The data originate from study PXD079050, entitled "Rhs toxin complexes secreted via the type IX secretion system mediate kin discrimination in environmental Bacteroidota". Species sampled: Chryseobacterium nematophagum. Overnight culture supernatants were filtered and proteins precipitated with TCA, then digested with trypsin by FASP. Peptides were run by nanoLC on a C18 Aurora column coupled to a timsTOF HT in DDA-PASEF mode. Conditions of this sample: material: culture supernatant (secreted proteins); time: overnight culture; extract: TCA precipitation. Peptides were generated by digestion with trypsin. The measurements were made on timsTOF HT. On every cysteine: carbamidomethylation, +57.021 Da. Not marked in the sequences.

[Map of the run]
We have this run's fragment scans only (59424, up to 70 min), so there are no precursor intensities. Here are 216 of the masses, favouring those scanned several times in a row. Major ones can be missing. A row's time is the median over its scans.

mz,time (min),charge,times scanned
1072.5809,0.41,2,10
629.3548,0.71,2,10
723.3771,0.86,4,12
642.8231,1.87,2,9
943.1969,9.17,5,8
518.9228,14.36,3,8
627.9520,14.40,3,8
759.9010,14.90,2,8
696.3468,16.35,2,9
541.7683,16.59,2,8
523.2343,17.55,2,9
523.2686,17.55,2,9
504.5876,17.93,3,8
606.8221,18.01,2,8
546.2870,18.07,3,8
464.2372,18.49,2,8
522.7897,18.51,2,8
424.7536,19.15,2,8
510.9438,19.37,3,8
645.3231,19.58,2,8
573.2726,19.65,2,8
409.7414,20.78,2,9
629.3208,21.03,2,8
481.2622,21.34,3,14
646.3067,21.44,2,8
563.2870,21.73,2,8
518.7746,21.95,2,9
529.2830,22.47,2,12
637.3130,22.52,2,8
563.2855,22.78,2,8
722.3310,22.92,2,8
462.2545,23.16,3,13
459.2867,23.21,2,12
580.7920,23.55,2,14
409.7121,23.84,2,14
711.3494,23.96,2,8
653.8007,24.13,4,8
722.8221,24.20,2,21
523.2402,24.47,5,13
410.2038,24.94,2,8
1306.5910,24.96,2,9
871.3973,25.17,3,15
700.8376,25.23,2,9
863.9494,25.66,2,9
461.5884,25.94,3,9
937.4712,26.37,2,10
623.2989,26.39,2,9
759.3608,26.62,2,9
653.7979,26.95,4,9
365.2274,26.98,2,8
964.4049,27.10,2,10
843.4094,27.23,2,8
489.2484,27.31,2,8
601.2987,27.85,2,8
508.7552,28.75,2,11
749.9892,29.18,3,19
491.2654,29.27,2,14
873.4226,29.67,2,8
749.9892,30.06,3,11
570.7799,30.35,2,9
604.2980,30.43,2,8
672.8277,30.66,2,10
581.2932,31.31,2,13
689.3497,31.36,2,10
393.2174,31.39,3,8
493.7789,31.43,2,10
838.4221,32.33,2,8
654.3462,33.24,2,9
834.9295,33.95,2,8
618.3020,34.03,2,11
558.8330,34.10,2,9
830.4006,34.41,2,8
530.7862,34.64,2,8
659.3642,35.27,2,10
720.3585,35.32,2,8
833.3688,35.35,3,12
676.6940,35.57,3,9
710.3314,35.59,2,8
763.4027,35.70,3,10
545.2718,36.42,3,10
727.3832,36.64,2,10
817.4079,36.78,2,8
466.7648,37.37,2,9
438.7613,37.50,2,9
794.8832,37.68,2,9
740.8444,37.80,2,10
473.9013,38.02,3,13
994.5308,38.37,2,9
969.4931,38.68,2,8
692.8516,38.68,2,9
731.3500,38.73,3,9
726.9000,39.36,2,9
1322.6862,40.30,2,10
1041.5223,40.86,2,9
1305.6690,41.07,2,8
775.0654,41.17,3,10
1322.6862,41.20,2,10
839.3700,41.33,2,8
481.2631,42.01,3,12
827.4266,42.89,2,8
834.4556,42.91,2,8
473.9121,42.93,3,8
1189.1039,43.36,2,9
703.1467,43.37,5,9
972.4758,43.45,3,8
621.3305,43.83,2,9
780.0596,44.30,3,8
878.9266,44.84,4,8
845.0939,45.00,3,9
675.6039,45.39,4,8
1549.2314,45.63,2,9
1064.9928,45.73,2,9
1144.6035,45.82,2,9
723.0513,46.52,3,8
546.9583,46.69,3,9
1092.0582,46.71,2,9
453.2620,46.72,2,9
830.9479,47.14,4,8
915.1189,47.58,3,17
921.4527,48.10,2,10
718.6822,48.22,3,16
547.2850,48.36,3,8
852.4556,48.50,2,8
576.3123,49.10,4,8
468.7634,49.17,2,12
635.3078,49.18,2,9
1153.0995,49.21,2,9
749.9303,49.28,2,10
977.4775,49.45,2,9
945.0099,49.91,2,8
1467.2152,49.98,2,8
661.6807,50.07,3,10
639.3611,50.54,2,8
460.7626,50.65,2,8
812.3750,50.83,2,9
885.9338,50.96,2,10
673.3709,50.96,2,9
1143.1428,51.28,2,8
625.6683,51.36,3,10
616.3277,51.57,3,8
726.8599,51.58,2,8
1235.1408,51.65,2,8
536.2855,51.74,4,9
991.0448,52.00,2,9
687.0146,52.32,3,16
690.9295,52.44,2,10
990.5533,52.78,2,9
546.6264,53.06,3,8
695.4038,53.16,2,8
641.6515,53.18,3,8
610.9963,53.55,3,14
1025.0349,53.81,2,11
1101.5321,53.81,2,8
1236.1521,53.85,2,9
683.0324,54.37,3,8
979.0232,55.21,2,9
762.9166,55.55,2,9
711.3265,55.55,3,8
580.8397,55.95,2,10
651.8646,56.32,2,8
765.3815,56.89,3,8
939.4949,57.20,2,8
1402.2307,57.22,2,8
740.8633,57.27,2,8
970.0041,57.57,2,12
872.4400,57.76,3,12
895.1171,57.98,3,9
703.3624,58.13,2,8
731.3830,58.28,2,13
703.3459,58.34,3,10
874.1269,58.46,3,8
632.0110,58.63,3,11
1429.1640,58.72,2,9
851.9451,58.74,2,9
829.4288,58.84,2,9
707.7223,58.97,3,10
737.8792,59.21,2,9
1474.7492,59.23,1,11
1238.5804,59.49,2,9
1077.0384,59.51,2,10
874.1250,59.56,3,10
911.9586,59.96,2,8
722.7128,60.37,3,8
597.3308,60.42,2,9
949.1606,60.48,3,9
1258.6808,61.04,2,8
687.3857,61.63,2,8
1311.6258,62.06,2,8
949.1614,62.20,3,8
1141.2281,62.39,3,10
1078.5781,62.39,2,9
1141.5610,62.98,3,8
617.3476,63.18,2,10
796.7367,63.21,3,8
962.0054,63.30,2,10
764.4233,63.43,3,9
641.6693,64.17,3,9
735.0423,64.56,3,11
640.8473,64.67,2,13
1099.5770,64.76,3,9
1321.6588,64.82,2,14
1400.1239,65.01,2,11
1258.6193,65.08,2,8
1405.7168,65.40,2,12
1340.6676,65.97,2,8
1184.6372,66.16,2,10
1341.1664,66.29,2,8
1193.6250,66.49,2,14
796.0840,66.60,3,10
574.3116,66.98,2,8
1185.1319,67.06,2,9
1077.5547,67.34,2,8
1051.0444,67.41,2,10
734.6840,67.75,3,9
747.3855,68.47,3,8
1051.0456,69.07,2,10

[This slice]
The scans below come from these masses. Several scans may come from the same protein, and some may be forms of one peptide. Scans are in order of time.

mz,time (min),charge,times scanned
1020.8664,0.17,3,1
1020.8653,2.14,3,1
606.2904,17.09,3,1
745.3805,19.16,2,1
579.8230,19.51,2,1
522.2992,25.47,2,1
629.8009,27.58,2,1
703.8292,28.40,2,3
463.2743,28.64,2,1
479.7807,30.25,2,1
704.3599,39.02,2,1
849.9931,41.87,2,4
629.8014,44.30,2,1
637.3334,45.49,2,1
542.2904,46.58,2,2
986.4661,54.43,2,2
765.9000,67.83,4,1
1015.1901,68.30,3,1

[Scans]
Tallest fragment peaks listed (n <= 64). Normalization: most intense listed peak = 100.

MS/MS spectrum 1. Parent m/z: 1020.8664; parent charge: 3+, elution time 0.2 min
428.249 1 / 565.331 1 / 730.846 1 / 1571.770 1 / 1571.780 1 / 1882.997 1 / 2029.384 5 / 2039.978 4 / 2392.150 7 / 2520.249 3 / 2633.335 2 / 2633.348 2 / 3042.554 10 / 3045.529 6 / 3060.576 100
Top hit: QSLVLKPETTFIMISGHADIDSAVSCLK
Confidence in the match: 60%
Close rivals: nothing close
From: Sigma-54-dependent Fis family transcriptional regulator (D1631_10315, A0A3M7TFD0), if the peptide is right
Assigned peaks: 3060.576 = prec, 2392.150 = y22, 2520.249 = y23, 2633.335 = y24, 428.249 = b4, 1882.997 = b17

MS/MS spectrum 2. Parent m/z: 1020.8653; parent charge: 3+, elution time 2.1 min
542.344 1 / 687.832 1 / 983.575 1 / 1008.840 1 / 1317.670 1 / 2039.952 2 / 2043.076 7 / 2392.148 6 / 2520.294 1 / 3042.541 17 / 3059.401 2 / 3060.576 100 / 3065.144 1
Top hit: QSLVLKPETTFIMISGHADIDSAVSCLK
Confidence in the match: 60%
Close rivals: nothing close
From: Sigma-54-dependent Fis family transcriptional regulator (D1631_10315, A0A3M7TFD0), if the peptide is right
Assigned peaks: 3060.576 = prec, 2392.148 = y22, 2520.294 = y23

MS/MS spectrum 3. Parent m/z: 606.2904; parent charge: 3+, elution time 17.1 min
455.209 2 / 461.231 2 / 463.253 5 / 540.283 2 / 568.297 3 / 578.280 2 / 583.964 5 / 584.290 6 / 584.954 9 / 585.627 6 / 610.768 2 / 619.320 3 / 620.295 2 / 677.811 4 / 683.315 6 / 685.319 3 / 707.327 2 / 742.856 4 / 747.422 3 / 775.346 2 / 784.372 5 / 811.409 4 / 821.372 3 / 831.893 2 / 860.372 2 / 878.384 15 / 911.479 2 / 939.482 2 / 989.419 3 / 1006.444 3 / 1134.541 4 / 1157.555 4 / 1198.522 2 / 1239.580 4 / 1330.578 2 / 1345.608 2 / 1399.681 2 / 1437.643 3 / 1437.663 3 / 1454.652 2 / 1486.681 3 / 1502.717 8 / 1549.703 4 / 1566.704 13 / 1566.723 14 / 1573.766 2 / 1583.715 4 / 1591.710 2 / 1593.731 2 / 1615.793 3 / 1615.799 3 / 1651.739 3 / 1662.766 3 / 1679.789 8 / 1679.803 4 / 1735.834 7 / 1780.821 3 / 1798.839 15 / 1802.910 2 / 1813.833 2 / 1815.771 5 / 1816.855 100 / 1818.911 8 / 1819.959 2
Top hit: HLGM[Oxidation]IDKQGNEDTQSK
Confidence in the match: 99%
Close rivals: nothing close
From: SRPBCC domain-containing protein (D1632_12785, A0A3M7L8Y8)
Assigned peaks: 1816.855 = prec, 878.384 = y8, 1566.704 = y14, 584.954 = prec-64(3+), 1502.717 = y14-64, 1679.789 = y15, 683.315 = b6, 463.253 = y4, 1134.541 = y10, 1549.703 = y14-17, 1583.715 = b14, 677.811 = b12(2+), 811.409 = b7, 1239.580 = b11, 821.372 = y7, 989.419 = y9-17, 1437.643 = b13-18, 1662.766 = y15-17, 1615.793 = y15-64, 1006.444 = y9, 568.297 = b5, 619.320 = b6-64, 939.482 = b8, 707.327 = y6, 911.479 = a8, 1345.608 = y12-17, 455.209 = b4, 775.346 = y14-17(2+), 831.893 = y15-17(2+), 461.231 = b8-18(2+), 620.295 = b11(2+), 860.372 = y8-18, 578.280 = y5

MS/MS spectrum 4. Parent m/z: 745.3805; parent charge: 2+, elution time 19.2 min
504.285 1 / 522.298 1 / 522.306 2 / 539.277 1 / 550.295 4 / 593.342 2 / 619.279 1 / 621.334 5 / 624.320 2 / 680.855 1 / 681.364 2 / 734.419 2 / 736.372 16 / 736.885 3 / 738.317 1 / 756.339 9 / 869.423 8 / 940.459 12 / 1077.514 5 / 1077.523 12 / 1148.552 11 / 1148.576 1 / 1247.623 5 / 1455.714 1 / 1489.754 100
Top hit: ELVAHAIHNQSDR
Confidence in the match: 99%
Close rivals: nothing close
From: Sigma-54-dependent Fis family transcriptional regulator (D1631_10315, A0A3M7TFD0)
Assigned peaks: 1489.754 = prec, 736.372 = prec-18(2+), 940.459 = y8, 1148.552 = y10, 756.339 = y6, 869.423 = y7, 621.334 = b6, 1077.514 = y9, 1247.623 = y11, 550.295 = b5, 734.419 = b7, 624.320 = y11(2+), 593.342 = a6, 522.306 = a5, 680.855 = y12(2+), 619.279 = y5, 738.317 = y6-18

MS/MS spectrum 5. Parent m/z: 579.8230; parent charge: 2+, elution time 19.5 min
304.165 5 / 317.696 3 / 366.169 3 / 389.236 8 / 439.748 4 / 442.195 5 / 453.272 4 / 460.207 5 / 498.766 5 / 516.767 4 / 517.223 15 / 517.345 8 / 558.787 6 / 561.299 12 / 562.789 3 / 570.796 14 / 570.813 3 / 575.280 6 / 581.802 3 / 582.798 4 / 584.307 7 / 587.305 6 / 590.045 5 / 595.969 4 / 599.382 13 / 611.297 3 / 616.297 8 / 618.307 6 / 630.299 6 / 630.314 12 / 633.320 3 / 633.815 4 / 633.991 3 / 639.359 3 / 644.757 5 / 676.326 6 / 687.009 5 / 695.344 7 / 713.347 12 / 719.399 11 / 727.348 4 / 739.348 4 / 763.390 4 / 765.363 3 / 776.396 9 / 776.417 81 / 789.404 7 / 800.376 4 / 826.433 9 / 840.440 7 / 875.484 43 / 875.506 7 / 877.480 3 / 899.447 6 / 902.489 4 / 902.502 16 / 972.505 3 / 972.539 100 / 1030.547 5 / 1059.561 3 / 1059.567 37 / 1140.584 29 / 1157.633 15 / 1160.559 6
Top hit: VSPVGSDKEIK
Confidence in the match: 99%
Close rivals: nothing close
From: Sigma-54-dependent Fis family transcriptional regulator (D1631_10315, A0A3M7TFD0)
Assigned peaks: 972.539 = y9, 776.417 = y7, 875.484 = y8, 1059.567 = y10, 719.399 = y6, 389.236 = y3, 584.307 = int. PVGSDK, 899.447 = b9, 460.207 = int. SDKE, 570.813 = prec-18(2+)

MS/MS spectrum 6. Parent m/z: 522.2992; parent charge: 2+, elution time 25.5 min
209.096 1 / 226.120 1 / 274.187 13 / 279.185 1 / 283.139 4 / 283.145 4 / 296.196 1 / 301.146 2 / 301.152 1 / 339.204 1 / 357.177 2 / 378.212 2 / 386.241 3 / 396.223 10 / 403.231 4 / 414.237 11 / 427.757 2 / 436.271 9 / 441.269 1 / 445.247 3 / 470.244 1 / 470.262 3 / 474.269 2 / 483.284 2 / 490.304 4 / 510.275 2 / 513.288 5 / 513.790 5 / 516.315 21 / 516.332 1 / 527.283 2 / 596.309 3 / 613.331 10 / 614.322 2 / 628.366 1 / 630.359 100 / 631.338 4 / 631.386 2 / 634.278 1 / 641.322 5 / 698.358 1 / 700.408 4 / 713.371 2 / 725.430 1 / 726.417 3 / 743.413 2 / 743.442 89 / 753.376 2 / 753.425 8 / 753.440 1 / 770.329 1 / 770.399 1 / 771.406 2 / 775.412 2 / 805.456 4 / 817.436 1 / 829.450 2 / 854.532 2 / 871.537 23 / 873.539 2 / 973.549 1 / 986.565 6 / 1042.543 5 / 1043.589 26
Top hit: IDKGNELVR
Confidence in the match: 65%
Close rivals: nothing close
From: HD domain-containing protein (D1631_07055, A0A3M7TDN9), if the peptide is right
Assigned peaks: 630.359 = y5, 1043.589 = prec, 516.315 = y4, 274.187 = y2, 414.237 = b4, 396.223 = b4-18, 613.331 = y5-17, 513.790 = prec-17(2+), 513.288 = prec-18(2+), 386.241 = a4, 753.376 = b7-17, 357.177 = int. NEL, 510.275 = b5-18, 770.399 = b7, 301.152 = int. DKG, 339.204 = b3-18

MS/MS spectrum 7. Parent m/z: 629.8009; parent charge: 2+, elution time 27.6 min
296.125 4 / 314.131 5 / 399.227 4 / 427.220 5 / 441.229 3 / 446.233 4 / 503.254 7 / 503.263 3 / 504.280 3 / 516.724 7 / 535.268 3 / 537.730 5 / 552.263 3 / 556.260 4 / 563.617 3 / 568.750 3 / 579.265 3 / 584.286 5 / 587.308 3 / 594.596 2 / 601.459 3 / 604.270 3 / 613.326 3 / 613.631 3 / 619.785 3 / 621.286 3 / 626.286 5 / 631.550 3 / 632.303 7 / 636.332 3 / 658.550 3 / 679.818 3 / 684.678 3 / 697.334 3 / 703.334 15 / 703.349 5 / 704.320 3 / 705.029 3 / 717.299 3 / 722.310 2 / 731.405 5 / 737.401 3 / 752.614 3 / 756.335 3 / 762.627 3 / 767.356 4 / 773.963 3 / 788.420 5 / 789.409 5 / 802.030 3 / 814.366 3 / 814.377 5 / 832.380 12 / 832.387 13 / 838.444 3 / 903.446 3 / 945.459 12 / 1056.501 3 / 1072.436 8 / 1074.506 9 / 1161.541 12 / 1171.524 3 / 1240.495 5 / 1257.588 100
Top hit: PSEIEAEGNGQK
Confidence in the match: 99%
Close rivals: nothing close
From: Outer membrane lipoprotein carrier protein LolA (D1632_06185, A0A3M7LCP9)
Assigned peaks: 703.334 = y7, 945.459 = y9, 1161.541 = y11, 832.380 = y8, 1074.506 = y10, 632.303 = y6, 503.254 = y5, 314.131 = b3, 427.220 = b4, 556.260 = b5, 296.125 = b3-18, 446.233 = y4, 814.366 = y8-18, 621.286 = prec-17(2+), 1056.501 = y10-18, 756.335 = b7

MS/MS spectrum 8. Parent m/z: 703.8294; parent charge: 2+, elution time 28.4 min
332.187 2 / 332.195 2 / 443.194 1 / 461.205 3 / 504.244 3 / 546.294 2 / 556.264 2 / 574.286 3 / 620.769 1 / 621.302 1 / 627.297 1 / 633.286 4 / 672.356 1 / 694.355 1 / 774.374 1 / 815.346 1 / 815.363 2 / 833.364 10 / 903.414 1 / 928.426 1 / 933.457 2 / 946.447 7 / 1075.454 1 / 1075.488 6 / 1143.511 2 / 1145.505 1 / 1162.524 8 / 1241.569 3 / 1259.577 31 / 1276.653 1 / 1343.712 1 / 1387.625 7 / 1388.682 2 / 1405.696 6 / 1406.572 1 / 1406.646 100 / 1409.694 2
Top hit: FPSEIEAEGN[Deamidated]GQK
Confidence in the match: 95%
Close rivals: nothing close
From: Outer membrane lipoprotein carrier protein LolA (D1632_06185, A0A3M7LCP9)
Assigned peaks: 1406.646 = prec, 1259.577 = y12, 833.364 = y8, 1162.524 = y11, 946.447 = y9, 1075.488 = y10, 633.286 = y6, 574.286 = b5, 461.205 = b4, 1241.569 = y12-18, 504.244 = y5, 332.195 = y3, 556.264 = int. PSEIE, 546.294 = a5, 903.414 = b8, 443.194 = b4-18, 1075.454 = b10, 815.346 = y8-18, 774.374 = b7, 627.297 = int. PSEIEA, 928.426 = y9-18, 1145.505 = y11-17

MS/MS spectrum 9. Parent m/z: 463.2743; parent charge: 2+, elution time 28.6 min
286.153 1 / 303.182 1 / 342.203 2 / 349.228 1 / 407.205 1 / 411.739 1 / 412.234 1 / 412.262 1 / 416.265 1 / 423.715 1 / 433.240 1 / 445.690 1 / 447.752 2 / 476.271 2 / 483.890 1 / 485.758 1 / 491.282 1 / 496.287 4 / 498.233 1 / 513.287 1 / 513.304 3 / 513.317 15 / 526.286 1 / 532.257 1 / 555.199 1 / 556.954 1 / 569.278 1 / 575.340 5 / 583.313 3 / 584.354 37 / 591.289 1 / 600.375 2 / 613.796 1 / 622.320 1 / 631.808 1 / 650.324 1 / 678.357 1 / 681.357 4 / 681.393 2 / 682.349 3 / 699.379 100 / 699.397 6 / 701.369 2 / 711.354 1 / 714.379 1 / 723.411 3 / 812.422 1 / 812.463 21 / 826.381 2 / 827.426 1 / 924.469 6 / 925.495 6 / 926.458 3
Top hit: IIDAPLQR
Confidence in the match: 99%
Close rivals: nothing close
From: SRPBCC domain-containing protein (D1632_12785, A0A3M7L8Y8)
Assigned peaks: 699.379 = y6, 584.354 = y5, 812.463 = y7, 513.317 = y4, 496.287 = y4-17, 682.349 = y6-17, 342.203 = b3, 286.153 = y2-17, 416.265 = y3, 303.182 = y2

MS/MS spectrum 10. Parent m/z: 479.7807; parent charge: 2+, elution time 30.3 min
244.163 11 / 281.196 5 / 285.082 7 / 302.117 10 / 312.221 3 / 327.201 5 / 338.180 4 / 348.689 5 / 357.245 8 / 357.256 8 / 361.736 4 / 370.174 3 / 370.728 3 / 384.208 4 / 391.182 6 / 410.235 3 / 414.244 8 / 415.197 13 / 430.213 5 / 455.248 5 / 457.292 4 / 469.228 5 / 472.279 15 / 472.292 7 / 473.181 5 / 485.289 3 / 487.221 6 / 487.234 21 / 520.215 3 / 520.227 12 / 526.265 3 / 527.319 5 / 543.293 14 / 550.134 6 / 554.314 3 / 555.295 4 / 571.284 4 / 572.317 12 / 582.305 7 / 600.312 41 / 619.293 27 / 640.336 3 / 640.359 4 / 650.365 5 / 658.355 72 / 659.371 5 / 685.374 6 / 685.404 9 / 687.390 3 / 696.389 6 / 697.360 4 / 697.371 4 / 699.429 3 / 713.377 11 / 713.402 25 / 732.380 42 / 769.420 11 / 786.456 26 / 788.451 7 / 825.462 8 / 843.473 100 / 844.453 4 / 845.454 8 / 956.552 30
Top hit: ILIVEDEK
Confidence in the match: 85%
Close rivals: nothing close
From: Sigma-54-dependent Fis family transcriptional regulator (D1631_10315, A0A3M7TFD0)
Assigned peaks: 732.380 = y6, 619.293 = y5, 520.227 = y4, 845.454 = y7, 391.182 = y3
Apparently also in the isolation window: LGKWDLPK (2+, m/z 478.78): 244.163 = y2, 472.279 = y4, 485.289 = b4, 600.312 = b5, 658.355 = y5, 713.402 = b6, 786.456 = y6, 843.473 = y7

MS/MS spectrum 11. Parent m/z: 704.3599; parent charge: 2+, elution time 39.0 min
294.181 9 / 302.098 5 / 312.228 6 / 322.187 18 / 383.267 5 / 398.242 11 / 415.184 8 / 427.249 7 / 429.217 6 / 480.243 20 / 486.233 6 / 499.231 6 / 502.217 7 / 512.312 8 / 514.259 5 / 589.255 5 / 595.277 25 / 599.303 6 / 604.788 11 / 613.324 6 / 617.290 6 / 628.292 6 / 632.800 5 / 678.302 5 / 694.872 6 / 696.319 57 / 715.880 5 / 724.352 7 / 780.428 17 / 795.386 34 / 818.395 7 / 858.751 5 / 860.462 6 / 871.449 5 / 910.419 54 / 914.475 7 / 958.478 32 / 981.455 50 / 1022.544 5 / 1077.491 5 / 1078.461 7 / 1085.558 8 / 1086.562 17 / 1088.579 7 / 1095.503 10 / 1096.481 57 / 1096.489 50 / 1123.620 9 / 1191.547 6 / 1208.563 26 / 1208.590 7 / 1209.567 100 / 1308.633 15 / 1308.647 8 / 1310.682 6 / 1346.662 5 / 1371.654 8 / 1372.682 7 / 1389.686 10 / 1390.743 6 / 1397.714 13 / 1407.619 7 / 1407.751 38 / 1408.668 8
Top hit: VVIN[Deamidated]ADVTDADFK
Confidence in the match: 99%
Close rivals: nothing close
From: Outer membrane lipoprotein carrier protein LolA (D1632_06185, A0A3M7LCP9)
Assigned peaks: 1209.567 = y11, 1096.481 = y10, 696.319 = y6, 910.419 = y8, 981.455 = y9, 795.386 = y7, 595.277 = y5, 480.243 = y4, 1308.633 = y12, 294.181 = y2, 415.184 = int. IN[Deamidated]AD, 1078.461 = y10-18, 427.249 = b4, 312.228 = b3, 1191.547 = y11-18, 613.324 = b6, 302.098 = int. N[Deamidated]AD, 678.302 = y6-18

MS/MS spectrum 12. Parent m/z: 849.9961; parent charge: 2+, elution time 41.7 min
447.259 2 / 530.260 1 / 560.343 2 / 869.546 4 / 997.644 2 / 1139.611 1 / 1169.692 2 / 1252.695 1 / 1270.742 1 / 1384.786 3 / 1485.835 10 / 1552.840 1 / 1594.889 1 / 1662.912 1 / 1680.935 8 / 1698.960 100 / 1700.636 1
Top hit: not identified

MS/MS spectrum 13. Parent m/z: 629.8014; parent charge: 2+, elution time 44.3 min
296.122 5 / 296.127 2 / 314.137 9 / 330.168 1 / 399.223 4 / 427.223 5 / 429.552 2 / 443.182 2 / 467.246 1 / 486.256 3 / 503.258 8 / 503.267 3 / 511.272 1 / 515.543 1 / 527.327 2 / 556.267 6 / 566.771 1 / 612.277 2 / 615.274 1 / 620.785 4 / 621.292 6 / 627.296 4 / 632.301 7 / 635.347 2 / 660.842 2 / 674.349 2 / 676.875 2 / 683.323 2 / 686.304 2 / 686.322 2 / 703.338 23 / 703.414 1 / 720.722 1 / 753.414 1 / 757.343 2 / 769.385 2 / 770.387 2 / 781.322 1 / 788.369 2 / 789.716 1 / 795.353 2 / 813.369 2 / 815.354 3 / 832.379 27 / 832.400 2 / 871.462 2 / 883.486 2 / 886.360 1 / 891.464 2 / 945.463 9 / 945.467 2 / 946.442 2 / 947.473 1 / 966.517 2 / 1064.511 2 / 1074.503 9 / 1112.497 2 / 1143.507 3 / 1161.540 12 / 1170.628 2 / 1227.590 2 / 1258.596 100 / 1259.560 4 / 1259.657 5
The same precursor as scan 7, but 17 min later. Shared peaks include scan 7's b5, y5, y6, y7, y8, y9, y10 and y11.
Top hit: PSEIEAEGNGQK
Confidence in the match: 99%
Close rivals: nothing close
From: Outer membrane lipoprotein carrier protein LolA (D1632_06185, A0A3M7LCP9)
Assigned peaks: 1258.596 = prec, 832.379 = y8, 703.338 = y7, 1161.540 = y11, 1074.503 = y10, 314.137 = b3, 945.463 = y9, 503.258 = y5, 632.301 = y6, 556.267 = b5, 621.292 = prec-17(2+), 427.223 = b4, 296.122 = b3-18, 627.296 = b6, 399.223 = a4, 620.785 = prec-18(2+), 1143.507 = y11-18, 815.354 = y8-17, 813.369 = b8, 795.353 = b8-18, 1112.497 = b11, 686.304 = y7-17, 615.274 = y6-17, 330.168 = int. SEI

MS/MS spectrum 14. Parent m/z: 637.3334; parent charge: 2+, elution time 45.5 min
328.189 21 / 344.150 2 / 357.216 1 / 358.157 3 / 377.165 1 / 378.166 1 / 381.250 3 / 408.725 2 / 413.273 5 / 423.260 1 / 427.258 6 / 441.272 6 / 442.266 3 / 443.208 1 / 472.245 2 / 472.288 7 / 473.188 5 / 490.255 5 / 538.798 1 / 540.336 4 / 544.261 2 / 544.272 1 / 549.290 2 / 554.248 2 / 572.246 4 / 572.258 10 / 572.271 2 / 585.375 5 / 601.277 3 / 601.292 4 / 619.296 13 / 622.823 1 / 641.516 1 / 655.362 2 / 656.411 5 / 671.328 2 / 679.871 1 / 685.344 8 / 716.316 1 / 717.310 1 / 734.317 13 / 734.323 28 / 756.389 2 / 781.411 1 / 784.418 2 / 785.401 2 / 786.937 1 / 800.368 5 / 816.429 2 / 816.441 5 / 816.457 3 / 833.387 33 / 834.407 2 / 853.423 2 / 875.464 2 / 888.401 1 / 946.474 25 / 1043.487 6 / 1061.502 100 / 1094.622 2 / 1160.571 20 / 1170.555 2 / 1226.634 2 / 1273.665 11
Top hit: no confident match

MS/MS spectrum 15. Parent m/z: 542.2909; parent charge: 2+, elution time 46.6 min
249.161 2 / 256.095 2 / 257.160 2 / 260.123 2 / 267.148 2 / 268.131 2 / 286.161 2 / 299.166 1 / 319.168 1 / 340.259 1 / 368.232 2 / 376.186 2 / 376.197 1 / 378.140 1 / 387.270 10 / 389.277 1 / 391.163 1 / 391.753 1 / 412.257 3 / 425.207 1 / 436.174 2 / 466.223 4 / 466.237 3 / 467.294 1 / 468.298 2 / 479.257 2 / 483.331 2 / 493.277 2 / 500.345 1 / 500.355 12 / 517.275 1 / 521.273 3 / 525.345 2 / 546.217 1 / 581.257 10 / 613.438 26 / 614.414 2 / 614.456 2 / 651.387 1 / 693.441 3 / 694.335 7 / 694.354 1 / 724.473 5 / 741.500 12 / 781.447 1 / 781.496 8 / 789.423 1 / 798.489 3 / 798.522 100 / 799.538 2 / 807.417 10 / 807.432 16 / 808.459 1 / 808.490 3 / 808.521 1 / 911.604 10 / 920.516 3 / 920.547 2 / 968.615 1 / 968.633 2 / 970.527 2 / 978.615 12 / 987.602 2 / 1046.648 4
Top hit: YILIDFDGK
Confidence in the match: 90%
Close rivals: nothing close
From: SRPBCC domain-containing protein (D1632_12785, A0A3M7L8Y8)
Assigned peaks: 807.432 = y7, 581.257 = y5, 694.335 = y6, 466.223 = y4, 920.516 = y8, 249.161 = a2, 789.423 = y7-18
Apparently also in the isolation window: NGIGQLLLVR (2+, m/z 541.84): 387.270 = y3, 500.355 = y4, 613.438 = y5, 741.500 = y6, 798.522 = y7, 911.604 = y8

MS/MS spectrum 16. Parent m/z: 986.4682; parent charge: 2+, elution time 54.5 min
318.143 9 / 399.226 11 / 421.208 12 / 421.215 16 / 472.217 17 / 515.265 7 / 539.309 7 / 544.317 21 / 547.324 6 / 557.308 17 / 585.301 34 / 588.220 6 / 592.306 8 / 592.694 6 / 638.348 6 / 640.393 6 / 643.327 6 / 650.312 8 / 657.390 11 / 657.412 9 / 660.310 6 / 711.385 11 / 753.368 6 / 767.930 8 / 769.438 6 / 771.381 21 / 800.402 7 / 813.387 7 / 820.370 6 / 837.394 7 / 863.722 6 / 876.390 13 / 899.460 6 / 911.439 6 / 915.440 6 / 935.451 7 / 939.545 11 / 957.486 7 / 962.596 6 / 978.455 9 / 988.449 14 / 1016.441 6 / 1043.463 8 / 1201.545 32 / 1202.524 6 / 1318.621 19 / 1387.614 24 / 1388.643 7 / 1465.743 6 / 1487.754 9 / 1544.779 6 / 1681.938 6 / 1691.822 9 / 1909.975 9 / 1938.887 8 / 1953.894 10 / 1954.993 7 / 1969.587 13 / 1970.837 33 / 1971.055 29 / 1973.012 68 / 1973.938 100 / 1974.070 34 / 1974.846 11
Top hit: VWDALWGTETYSEWTK
Confidence in the match: 90%
Close rivals: nothing close
From: SRPBCC domain-containing protein (D1632_12785, A0A3M7L8Y8)
Assigned peaks: 585.301 = b5, 1201.545 = y10, 1387.614 = y11, 771.381 = b6, 557.308 = a5, 472.217 = b4, 1043.463 = y8, 650.312 = y5, 753.368 = b6-18, 911.439 = b8-18

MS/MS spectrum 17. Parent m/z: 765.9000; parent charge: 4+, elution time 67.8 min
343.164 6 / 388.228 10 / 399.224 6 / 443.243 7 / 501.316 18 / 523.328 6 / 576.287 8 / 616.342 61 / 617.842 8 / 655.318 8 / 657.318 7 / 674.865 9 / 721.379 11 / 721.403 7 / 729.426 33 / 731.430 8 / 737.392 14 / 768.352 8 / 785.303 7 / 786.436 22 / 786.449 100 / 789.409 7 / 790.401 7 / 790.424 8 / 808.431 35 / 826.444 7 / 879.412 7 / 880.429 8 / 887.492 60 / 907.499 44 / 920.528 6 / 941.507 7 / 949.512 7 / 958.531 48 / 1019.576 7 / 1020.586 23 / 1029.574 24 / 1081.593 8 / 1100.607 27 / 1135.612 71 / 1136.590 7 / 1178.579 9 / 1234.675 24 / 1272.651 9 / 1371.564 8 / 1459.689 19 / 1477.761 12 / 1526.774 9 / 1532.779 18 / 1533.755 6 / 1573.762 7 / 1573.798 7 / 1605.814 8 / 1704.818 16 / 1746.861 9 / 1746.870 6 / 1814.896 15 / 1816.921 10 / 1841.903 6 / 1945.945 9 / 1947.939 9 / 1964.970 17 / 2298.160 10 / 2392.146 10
Top hit: QSLVLKPETTFIMISGHADIDSAVSCLK
Confidence in the match: 60%
Close rivals: nothing close
From: Sigma-54-dependent Fis family transcriptional regulator (D1631_10315, A0A3M7TFD0), if the peptide is right
Assigned peaks: 1459.689 = y14, 1816.921 = y17, 2392.146 = y22, 1945.945 = y18-18, 1178.579 = y11, 655.318 = y18(3+), 879.412 = y8, 523.328 = b5-18

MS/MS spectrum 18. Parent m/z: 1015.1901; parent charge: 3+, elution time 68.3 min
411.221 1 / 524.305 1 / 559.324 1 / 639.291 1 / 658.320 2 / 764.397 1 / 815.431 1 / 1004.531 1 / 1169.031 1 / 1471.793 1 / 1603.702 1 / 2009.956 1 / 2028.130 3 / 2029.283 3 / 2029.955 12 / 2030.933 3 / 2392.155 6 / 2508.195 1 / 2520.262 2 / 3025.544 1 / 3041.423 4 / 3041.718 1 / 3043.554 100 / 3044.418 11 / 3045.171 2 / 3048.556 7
Top hit: [Gln->pyro-Glu]-QSLVLKPETTFIMISGHADIDSAVSCLK
Confidence in the match: 60%
Close rivals: nothing close
From: Sigma-54-dependent Fis family transcriptional regulator (D1631_10315, A0A3M7TFD0), if the peptide is right
Assigned peaks: 3043.554 = prec, 2392.155 = y22, 2520.262 = y23, 658.320 = y12(2+), 764.397 = y7, 524.305 = b5, 411.221 = b4, 1471.793 = b13

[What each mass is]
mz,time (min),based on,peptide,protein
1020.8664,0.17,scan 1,QSLVLKPETTFIMISGHADIDSAVSCLK (uncertain),"Sigma-54-dependent Fis family transcriptional regulator (A0A3M7TFD0), if the peptide is right"
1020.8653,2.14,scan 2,QSLVLKPETTFIMISGHADIDSAVSCLK (uncertain),"Sigma-54-dependent Fis family transcriptional regulator (A0A3M7TFD0), if the peptide is right"
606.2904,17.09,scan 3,HLGM[Oxidation]IDKQGNEDTQSK,SRPBCC domain-containing protein (A0A3M7L8Y8)
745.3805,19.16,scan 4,ELVAHAIHNQSDR,Sigma-54-dependent Fis family transcriptional regulator (A0A3M7TFD0)
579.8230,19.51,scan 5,VSPVGSDKEIK,Sigma-54-dependent Fis family transcriptional regulator (A0A3M7TFD0)
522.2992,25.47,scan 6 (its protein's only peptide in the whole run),IDKGNELVR (uncertain),"HD domain-containing protein (A0A3M7TDN9), if the peptide is right (rests on one peptide)"
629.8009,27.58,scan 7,PSEIEAEGNGQK,Outer membrane lipoprotein carrier protein LolA (A0A3M7LCP9)
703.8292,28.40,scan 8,FPSEIEAEGN[Deamidated]GQK,Outer membrane lipoprotein carrier protein LolA (A0A3M7LCP9)
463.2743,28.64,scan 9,IIDAPLQR,SRPBCC domain-containing protein (A0A3M7L8Y8)
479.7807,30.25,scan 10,ILIVEDEK,Sigma-54-dependent Fis family transcriptional regulator (A0A3M7TFD0)
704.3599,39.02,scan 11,VVIN[Deamidated]ADVTDADFK,Outer membrane lipoprotein carrier protein LolA (A0A3M7LCP9)
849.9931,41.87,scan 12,unlabelled,-
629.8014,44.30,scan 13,PSEIEAEGNGQK,Outer membrane lipoprotein carrier protein LolA (A0A3M7LCP9)
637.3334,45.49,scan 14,unlabelled,-
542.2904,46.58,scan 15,YILIDFDGK,SRPBCC domain-containing protein (A0A3M7L8Y8)
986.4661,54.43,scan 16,VWDALWGTETYSEWTK,SRPBCC domain-containing protein (A0A3M7L8Y8)
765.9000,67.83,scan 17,QSLVLKPETTFIMISGHADIDSAVSCLK (uncertain),"Sigma-54-dependent Fis family transcriptional regulator (A0A3M7TFD0), if the peptide is right"
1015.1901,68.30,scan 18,[Gln->pyro-Glu]-QSLVLKPETTFIMISGHADIDSAVSCLK (uncertain),"Sigma-54-dependent Fis family transcriptional regulator (A0A3M7TFD0), if the peptide is right"

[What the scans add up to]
- Scans 3, 9, 15 and 16: 4 peptides of SRPBCC domain-containing protein (D1632_12785, A0A3M7L8Y8). These scans cover residues 9-32, 77-92 and 104-112 of its 147 residues.
- Scans 4, 5 and 10: 3 peptides of Sigma-54-dependent Fis family transcriptional regulator (D1631_10315, A0A3M7TFD0). These scans cover residues 4-11, 183-195 and 269-279 of its 394 residues. Scans 1, 2, 17 and 18 may belong here too.
- Scans 7, 8, 11 and 13: 3 peptides of Outer membrane lipoprotein carrier protein LolA (D1632_06185, A0A3M7LCP9). These scans cover residues 195-207 and 215-227 of its 227 residues.